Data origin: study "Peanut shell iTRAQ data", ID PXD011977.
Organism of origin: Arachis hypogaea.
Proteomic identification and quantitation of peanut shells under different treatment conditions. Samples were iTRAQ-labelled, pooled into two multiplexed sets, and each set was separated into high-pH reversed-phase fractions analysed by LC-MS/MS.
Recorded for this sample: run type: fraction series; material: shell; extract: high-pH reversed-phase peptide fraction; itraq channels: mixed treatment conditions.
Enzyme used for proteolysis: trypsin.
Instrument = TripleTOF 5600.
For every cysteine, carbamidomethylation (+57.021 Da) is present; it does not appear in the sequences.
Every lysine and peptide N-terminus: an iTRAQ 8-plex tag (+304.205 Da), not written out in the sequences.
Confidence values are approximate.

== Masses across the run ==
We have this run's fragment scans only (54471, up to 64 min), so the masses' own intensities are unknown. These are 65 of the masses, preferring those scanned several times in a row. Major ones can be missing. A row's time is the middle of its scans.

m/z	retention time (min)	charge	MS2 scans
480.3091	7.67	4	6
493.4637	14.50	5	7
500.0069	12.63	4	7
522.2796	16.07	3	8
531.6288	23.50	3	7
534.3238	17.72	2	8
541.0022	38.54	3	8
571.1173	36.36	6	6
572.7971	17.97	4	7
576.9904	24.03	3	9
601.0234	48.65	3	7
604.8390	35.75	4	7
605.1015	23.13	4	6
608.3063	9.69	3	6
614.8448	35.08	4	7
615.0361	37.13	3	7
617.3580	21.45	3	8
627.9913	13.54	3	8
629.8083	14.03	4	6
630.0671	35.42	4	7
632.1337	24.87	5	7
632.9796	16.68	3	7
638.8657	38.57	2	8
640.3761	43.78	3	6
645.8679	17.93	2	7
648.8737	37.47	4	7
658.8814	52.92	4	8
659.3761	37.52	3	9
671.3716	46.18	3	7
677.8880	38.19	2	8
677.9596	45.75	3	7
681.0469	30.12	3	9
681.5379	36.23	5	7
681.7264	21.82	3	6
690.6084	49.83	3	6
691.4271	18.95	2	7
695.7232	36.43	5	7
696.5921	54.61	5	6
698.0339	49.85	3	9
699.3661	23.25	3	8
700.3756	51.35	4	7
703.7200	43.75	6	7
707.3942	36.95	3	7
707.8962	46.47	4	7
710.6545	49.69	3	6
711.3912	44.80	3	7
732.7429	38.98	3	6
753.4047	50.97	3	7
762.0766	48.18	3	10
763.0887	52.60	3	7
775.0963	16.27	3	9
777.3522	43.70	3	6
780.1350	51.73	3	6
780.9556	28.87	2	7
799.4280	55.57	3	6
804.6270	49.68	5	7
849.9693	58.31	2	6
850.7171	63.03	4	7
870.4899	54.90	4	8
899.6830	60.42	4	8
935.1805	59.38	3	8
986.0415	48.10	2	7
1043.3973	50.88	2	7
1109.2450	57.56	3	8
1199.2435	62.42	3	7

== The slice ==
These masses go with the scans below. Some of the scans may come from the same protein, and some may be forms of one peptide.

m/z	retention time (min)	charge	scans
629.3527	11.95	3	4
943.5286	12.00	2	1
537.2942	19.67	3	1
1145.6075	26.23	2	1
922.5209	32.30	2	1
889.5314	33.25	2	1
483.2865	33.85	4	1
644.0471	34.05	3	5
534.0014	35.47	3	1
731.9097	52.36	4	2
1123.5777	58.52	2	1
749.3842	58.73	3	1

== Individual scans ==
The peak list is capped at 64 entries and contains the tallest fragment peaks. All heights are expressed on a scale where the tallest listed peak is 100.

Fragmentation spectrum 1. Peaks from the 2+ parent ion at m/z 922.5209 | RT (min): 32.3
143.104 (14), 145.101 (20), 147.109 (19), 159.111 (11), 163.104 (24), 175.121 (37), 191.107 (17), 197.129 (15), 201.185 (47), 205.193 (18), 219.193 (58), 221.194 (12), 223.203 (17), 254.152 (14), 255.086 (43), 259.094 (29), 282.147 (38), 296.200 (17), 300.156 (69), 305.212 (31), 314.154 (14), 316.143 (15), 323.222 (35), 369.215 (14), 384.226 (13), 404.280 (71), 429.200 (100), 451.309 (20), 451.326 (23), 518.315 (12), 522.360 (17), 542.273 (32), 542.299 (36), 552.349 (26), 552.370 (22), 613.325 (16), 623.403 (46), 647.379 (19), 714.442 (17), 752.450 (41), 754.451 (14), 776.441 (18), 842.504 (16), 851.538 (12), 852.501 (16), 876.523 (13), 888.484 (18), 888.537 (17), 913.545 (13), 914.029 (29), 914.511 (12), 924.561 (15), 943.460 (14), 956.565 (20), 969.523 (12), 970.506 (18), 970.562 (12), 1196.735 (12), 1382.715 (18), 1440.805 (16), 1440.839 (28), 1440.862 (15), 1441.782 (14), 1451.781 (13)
Interpreted peaks: none made
Putative IDs: unidentified

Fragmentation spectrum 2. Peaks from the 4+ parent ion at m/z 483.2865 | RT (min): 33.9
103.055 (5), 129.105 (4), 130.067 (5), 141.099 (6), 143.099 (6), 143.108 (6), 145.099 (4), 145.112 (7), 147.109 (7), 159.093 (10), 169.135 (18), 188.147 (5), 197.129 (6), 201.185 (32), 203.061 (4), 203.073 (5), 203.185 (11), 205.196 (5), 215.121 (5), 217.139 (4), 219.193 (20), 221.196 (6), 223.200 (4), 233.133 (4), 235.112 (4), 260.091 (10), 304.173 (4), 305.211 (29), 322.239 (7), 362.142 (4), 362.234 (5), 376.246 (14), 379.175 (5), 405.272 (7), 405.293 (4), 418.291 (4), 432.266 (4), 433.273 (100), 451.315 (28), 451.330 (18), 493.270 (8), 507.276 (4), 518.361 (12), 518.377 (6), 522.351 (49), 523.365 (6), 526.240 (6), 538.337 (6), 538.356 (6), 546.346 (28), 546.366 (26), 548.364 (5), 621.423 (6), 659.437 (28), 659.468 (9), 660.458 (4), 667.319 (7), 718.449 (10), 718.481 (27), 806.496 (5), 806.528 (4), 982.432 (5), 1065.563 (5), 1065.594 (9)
Interpreted peaks:
y1: 451.315
y2: 522.351
y3: 621.423
y4: 718.481
b1: 433.273
b2: 546.346
b3: 659.437
b4: 806.496
b7: 1065.594
a1: 405.272
a2: 518.361
int(PV): 197.129
tag ion: 305.211
Putative IDs:
1. QLLFSDGFPVAK, 99%
Source protein: Aminotransferase class I/classII large domain-containing protein (Ahy_A02g005786, A0A445E7W0)

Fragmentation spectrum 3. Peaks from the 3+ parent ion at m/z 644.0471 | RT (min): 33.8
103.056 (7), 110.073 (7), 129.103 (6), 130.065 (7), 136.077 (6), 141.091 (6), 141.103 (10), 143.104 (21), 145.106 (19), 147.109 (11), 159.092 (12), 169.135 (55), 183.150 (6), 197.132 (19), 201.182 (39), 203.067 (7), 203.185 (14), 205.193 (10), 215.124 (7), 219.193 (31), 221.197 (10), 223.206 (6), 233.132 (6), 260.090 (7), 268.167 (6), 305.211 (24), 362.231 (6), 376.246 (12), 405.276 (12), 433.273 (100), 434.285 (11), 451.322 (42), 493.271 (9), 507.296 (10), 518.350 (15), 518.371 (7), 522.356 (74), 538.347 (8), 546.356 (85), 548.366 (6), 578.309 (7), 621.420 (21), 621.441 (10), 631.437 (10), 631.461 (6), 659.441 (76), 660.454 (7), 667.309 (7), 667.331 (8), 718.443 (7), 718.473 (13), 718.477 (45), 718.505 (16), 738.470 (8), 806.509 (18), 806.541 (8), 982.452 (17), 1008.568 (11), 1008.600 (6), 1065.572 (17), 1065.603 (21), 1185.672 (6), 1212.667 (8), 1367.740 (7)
Same neutral mass as scan 2, in a different charge state and at about the same time. Recurring here: scan 2's b1, b2, b3, b4, y1, y2, y3 and y4.
Interpreted peaks:
y1: 451.322
y2: 522.356
y3: 621.420
y4: 718.477
b1: 433.273
b2: 546.356
b3: 659.441
b4: 806.509
b6: 1008.568
b8: 1212.667
y10-NH3: 1367.740
a1: 405.276
int(SD): 203.067
int(SDG): 260.090
int(PVA): 268.167
tag ion: 305.211
Putative IDs:
1. QLLFSDGFPVAK, 99%
Source protein: Aminotransferase class I/classII large domain-containing protein (Ahy_A02g005786, A0A445E7W0)

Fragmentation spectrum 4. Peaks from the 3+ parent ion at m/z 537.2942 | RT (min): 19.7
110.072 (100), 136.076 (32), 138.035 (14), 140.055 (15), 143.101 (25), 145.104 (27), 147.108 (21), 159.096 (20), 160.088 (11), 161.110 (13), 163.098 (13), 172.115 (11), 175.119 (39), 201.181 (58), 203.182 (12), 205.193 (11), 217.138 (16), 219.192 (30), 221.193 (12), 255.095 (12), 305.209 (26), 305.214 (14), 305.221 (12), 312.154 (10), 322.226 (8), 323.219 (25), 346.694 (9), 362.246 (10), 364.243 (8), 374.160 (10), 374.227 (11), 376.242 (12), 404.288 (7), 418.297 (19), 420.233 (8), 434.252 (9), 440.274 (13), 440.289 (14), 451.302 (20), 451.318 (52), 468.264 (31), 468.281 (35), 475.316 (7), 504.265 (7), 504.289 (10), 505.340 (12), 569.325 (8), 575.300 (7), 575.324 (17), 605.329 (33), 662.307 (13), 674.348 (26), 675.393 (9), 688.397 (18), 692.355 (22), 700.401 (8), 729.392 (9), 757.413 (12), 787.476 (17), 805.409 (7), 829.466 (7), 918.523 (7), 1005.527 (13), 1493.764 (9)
Interpreted peaks:
y1: 175.119
y4: 504.289
y5: 575.324
y6: 688.397
y7: 787.476
y8: 918.523
y9: 1005.527
b1: 468.281
b2: 605.329
b3: 692.355
b3^2+: 346.694
y3-NH3: 374.160
b3-H2O: 674.348
b4-H2O: 805.409
a1: 440.274
immonium H: 110.072
immonium Y: 136.076
tag ion: 305.214
Putative IDs:
1. YHSMVLAISER, 99%
Source protein: Protein FLUORESCENT IN BLUE LIGHT (DS421_19g643600, A0A6B9V615)

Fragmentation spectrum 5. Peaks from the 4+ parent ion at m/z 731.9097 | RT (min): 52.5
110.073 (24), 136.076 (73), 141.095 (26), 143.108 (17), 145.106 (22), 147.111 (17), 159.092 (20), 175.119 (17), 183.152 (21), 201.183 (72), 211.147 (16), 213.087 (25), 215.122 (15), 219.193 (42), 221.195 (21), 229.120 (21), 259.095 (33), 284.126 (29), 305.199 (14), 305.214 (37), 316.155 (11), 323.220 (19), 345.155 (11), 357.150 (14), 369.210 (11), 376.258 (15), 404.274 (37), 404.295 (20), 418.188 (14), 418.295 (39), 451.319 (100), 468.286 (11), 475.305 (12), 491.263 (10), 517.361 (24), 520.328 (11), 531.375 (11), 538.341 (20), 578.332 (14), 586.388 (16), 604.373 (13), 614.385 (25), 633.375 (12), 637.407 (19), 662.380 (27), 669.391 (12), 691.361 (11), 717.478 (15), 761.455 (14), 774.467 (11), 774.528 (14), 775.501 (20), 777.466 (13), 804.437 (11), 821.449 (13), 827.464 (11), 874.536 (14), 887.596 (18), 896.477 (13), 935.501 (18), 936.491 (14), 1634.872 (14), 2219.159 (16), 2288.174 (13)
Interpreted peaks:
y1: 451.319
y2: 538.341
y3: 669.391
y5: 827.464
b1: 404.274
b2: 517.361
b4: 717.478
b6: 887.596
b3-H2O: 586.388
tag ion: 305.214
Putative IDs:
1. VISLGIGDTTEPIPDAITSAMSK, 90%
Source protein: Aminotransferase class I/classII large domain-containing protein (Ahy_A02g005786, A0A445E7W0)

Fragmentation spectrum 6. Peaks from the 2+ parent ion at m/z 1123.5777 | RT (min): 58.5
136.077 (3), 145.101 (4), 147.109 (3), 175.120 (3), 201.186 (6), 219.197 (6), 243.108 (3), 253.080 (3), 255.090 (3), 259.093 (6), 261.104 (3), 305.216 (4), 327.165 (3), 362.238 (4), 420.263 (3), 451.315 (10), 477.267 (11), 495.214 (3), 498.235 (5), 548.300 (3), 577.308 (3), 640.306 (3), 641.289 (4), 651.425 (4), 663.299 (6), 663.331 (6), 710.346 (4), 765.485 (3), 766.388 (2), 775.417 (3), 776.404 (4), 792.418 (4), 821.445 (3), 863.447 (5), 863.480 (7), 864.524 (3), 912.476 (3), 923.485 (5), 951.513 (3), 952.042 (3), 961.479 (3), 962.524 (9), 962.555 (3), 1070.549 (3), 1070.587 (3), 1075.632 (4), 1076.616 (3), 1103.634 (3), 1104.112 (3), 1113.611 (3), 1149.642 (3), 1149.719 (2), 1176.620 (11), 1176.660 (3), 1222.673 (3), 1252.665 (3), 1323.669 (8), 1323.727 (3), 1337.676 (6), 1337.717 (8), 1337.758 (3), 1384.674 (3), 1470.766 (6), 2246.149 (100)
Interpreted peaks:
y1: 175.120
y6: 863.480
y9: 1176.620
y10: 1323.669
y11: 1470.766
y12^2+: 792.418
b1: 362.238
b2: 477.267
b3: 548.300
b4: 663.331
b5: 776.404
b6: 923.485
b7: 1070.549
y7-NH3: 961.479
precursor: 2246.149
tag ion: 305.216
Putative IDs:
1. GDADIFFPTDFWLLER, 99%
Source protein: Protein arginine methyltransferase NDUFAF7 (Ahy_Scaffold6g107906, A0A444WP49)

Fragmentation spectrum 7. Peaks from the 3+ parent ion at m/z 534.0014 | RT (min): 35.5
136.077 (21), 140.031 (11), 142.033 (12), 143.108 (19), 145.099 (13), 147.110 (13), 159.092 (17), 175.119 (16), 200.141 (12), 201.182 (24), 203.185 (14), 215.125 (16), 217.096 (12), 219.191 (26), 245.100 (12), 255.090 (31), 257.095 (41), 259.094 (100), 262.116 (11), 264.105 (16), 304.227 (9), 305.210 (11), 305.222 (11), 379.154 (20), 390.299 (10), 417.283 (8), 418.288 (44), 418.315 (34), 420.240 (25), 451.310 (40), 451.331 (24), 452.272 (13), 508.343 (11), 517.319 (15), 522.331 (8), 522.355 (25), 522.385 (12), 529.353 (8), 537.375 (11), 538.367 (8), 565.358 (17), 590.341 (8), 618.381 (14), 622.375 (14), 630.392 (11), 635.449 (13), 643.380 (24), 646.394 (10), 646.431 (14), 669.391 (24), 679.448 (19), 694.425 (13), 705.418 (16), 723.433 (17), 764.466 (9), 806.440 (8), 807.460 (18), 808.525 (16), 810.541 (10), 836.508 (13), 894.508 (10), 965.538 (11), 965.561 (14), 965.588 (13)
Interpreted peaks:
y1: 451.310
y2: 522.355
y3: 635.449
y4: 764.466
b1: 418.288
b2: 565.358
b3: 622.375
b4: 723.433
b5: 836.508
b6: 965.561
b4-H2O: 705.418
a1: 390.299
a2: 537.375
tag ion: 305.210
Putative IDs:
1. LFGTLEIAK, 95%
Source protein: Bet v I/Major latex protein domain-containing protein (Ahy_A03g016107, A0A445E2A1)

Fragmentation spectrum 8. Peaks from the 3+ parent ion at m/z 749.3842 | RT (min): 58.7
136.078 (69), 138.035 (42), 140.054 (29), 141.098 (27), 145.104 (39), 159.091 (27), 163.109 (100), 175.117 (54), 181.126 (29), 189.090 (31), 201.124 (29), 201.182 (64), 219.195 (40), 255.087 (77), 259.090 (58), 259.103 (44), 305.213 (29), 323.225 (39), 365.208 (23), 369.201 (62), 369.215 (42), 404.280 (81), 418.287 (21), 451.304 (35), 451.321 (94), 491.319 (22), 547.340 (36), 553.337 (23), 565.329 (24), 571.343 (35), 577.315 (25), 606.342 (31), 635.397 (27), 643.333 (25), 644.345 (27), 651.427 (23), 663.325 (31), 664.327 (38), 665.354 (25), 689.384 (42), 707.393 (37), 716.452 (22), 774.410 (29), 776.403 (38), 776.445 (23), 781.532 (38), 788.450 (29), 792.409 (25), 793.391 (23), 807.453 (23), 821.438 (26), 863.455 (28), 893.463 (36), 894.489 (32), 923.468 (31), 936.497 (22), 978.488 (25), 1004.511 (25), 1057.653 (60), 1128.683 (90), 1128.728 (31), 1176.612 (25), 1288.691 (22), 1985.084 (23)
The same neutral mass as scan 6, at another charge and at about the same time. The peaks in common include that scan's b4, b5, b6, y1, y9 and y12^2+.
Interpreted peaks:
y1: 175.117
y7: 978.488
y9: 1176.612
y12^2+: 792.409
b4: 663.325
b5: 776.403
b6: 923.468
immonium W: 159.091
Putative IDs:
1. GDADIFFPTDFWLLER, 90%
Source protein: Protein arginine methyltransferase NDUFAF7 (Ahy_Scaffold6g107906, A0A444WP49)

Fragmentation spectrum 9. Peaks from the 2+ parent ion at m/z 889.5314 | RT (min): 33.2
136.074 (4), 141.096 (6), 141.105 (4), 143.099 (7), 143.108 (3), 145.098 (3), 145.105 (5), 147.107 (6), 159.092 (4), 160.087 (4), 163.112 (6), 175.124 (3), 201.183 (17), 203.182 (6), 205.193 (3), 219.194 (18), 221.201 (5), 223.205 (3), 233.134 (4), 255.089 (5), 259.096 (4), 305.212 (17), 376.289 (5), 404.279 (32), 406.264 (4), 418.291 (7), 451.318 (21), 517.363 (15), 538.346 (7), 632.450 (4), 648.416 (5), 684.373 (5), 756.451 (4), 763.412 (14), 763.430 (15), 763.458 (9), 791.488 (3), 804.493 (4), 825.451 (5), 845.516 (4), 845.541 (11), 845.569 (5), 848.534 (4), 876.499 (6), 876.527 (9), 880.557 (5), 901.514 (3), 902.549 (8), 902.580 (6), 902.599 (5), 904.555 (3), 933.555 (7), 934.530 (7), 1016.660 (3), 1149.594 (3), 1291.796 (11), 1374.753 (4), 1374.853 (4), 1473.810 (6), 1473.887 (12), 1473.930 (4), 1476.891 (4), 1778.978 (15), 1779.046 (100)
Interpreted peaks:
y1: 451.318
y2: 538.346
y5: 845.541
y6: 902.549
b1: 404.279
b2: 517.363
b3: 648.416
b4: 763.430
b5: 876.527
b6: 933.555
a1: 376.289
tag ion: 305.212
Putative IDs:
1. VLMDIGPPLSK, 99%
Source protein: Aminotransferase class I/classII large domain-containing protein (Ahy_A05g025185, A0A444Z767)

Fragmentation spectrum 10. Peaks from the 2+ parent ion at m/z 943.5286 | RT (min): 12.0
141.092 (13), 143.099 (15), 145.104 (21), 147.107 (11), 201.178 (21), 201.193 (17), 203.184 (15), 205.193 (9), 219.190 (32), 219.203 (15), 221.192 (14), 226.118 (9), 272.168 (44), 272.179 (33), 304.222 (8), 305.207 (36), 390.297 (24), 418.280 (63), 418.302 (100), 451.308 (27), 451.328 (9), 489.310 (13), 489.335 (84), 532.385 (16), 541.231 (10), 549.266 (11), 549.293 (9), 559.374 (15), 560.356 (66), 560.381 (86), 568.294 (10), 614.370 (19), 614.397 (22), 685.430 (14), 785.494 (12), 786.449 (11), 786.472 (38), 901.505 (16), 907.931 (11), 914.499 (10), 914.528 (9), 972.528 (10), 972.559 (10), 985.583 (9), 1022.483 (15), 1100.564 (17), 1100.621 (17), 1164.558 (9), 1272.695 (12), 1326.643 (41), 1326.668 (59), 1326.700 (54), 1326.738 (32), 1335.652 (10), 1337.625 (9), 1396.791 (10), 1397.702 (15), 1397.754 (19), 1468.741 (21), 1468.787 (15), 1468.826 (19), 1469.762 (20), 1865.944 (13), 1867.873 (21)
Interpreted peaks:
y1: 451.328
y2: 614.370
y3: 685.430
y4: 786.472
y5: 901.505
y6: 972.528
y9: 1326.700
y10: 1397.702
y11: 1468.741
b1: 418.302
b2: 489.335
b3: 560.381
b5: 785.494
b6: 914.528
b7: 985.583
b8: 1100.621
b10: 1272.695
a1: 390.297
a3: 532.385
int(PQEAD): 541.231
Putative IDs:
1. IAAPQEADTAYK, 99%
Source protein: Aminotransferase class I/classII large domain-containing protein (Ahy_A02g005786, A0A445E7W0)

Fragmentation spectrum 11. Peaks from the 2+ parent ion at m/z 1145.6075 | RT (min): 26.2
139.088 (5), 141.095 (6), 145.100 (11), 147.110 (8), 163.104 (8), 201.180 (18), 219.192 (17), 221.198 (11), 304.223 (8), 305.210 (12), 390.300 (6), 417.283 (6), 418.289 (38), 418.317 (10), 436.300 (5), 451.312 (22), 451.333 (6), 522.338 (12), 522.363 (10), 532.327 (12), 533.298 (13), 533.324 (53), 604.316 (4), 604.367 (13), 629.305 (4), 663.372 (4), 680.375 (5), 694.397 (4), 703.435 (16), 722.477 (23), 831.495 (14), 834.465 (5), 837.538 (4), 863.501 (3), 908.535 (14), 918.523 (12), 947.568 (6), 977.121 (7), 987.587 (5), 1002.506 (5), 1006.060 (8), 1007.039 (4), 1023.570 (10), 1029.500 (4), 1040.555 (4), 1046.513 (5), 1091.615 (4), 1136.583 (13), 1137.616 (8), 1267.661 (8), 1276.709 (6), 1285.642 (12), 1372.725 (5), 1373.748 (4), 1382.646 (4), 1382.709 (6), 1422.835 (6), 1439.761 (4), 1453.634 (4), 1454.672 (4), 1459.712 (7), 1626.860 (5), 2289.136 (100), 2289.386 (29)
Interpreted peaks:
y1: 451.312
y2: 522.363
y4: 722.477
y6: 908.535
y7: 1023.570
y9: 1285.642
y11: 1459.712
b1: 418.289
b2: 533.324
b3: 604.367
b4: 703.435
b5: 831.495
b6: 918.523
b9: 1267.661
a1: 390.300
precursor-H2O^2+: 1136.583
Putative IDs:
1. LN(deam)AVQSSFDDADSIAK, 98%
Source protein: NAD(P)-binding domain-containing protein (Ahy_B03g068348, A0A445A9P7)

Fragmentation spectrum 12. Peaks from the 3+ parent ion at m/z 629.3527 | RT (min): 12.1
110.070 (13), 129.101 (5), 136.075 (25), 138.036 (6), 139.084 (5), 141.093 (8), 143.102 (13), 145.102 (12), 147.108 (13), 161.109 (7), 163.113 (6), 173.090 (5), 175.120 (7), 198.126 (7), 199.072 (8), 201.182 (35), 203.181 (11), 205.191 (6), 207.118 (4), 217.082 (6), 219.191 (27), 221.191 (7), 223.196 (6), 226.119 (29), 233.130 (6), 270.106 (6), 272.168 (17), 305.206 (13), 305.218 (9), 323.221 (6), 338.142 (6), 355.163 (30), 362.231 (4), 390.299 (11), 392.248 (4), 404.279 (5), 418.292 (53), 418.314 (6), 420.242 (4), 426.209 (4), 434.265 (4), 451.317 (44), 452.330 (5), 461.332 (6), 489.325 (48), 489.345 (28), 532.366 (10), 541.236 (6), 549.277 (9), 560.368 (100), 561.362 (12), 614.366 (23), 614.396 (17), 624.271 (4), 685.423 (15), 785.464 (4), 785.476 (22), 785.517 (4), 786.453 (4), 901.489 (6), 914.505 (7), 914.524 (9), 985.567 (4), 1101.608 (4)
Same neutral mass as scan 10, in a different charge state and at about the same time. The peaks in common include scan 10's b2, b3, b5, b6, b7, y1, y3 and y5.
Interpreted peaks:
y1: 451.317
y3: 685.423
y4: 786.453
y5: 901.489
b1: 418.292
b2: 489.325
b3: 560.368
b5: 785.476
b6: 914.524
b7: 985.567
a1: 390.299
a2: 461.332
a3: 532.366
int(TA): 173.090
int(DT-H2O): 199.072
int(DT): 217.082
int(PQ): 226.119
immonium Y: 136.075
Putative IDs:
1. IAAPQEADTAYK, 99%
Source protein: Aminotransferase class I/classII large domain-containing protein (Ahy_A02g005786, A0A445E7W0)

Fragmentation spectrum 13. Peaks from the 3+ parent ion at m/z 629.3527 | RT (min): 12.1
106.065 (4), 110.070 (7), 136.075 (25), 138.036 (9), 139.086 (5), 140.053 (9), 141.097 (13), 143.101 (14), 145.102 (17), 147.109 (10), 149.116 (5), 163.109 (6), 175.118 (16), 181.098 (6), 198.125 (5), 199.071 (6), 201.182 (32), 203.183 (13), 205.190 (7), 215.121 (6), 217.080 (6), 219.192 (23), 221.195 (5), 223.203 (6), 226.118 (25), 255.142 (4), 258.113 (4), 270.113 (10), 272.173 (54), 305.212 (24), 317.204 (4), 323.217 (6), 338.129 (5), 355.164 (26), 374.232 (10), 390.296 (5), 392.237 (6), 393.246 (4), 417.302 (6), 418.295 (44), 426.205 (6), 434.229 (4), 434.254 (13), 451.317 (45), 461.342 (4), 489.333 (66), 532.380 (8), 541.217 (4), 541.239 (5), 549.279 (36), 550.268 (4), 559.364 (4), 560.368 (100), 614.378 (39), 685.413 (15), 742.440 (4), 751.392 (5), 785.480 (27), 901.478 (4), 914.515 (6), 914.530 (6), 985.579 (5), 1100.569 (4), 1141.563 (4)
Same precursor as scan 12 and at about the same time. Shared peaks include scan 12's b1, b2, b3, b5, b6, y1, y3 and y5.
Interpreted peaks:
y1: 451.317
y2: 614.378
y3: 685.413
y5: 901.478
b1: 418.295
b2: 489.333
b3: 560.368
b5: 785.480
b6: 914.530
b8: 1100.569
a1: 390.296
a2: 461.342
a3: 532.380
int(PQ-CO): 198.125
int(DT-H2O): 199.071
int(DT): 217.080
int(PQ): 226.118
immonium Y: 136.075
tag ion: 305.212
Putative IDs:
1. IAAPQEADTAYK, 99%
Source protein: Aminotransferase class I/classII large domain-containing protein (Ahy_A02g005786, A0A445E7W0)

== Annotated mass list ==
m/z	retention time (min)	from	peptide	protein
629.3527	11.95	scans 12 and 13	IAAPQEADTAYK	Aminotransferase class I/classII large domain-containing protein (A0A445E7W0)
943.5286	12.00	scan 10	IAAPQEADTAYK	Aminotransferase class I/classII large domain-containing protein (A0A445E7W0)
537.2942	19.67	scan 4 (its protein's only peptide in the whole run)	YHSMVLAISER	Protein FLUORESCENT IN BLUE LIGHT (A0A6B9V615) (rests on one peptide)
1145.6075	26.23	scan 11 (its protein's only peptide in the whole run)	LN(deam)AVQSSFDDADSIAK	NAD(P)-binding domain-containing protein (A0A445A9P7) (rests on one peptide)
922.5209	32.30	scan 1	unknown	-
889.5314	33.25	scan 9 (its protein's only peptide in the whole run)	VLMDIGPPLSK	Aminotransferase class I/classII large domain-containing protein (A0A444Z767) (rests on one peptide)
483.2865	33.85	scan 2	QLLFSDGFPVAK	Aminotransferase class I/classII large domain-containing protein (A0A445E7W0)
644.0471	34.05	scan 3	QLLFSDGFPVAK	Aminotransferase class I/classII large domain-containing protein (A0A445E7W0)
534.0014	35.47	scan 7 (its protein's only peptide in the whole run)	LFGTLEIAK	Bet v I/Major latex protein domain-containing protein (A0A445E2A1) (rests on one peptide)
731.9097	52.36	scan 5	VISLGIGDTTEPIPDAITSAMSK	Aminotransferase class I/classII large domain-containing protein (A0A445E7W0)
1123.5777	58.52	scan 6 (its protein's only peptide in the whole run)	GDADIFFPTDFWLLER	Protein arginine methyltransferase NDUFAF7 (A0A444WP49) (rests on one peptide)
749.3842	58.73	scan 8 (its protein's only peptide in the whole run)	GDADIFFPTDFWLLER	Protein arginine methyltransferase NDUFAF7 (A0A444WP49) (rests on one peptide)

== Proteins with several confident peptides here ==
- Scans 2, 3, 5, 10, 12 and 13: 3 peptides of Aminotransferase class I/classII large domain-containing protein (Ahy_A02g005786, A0A445E7W0). These scans cover residues 234-245, 282-304 and 511-522 of its 656 residues.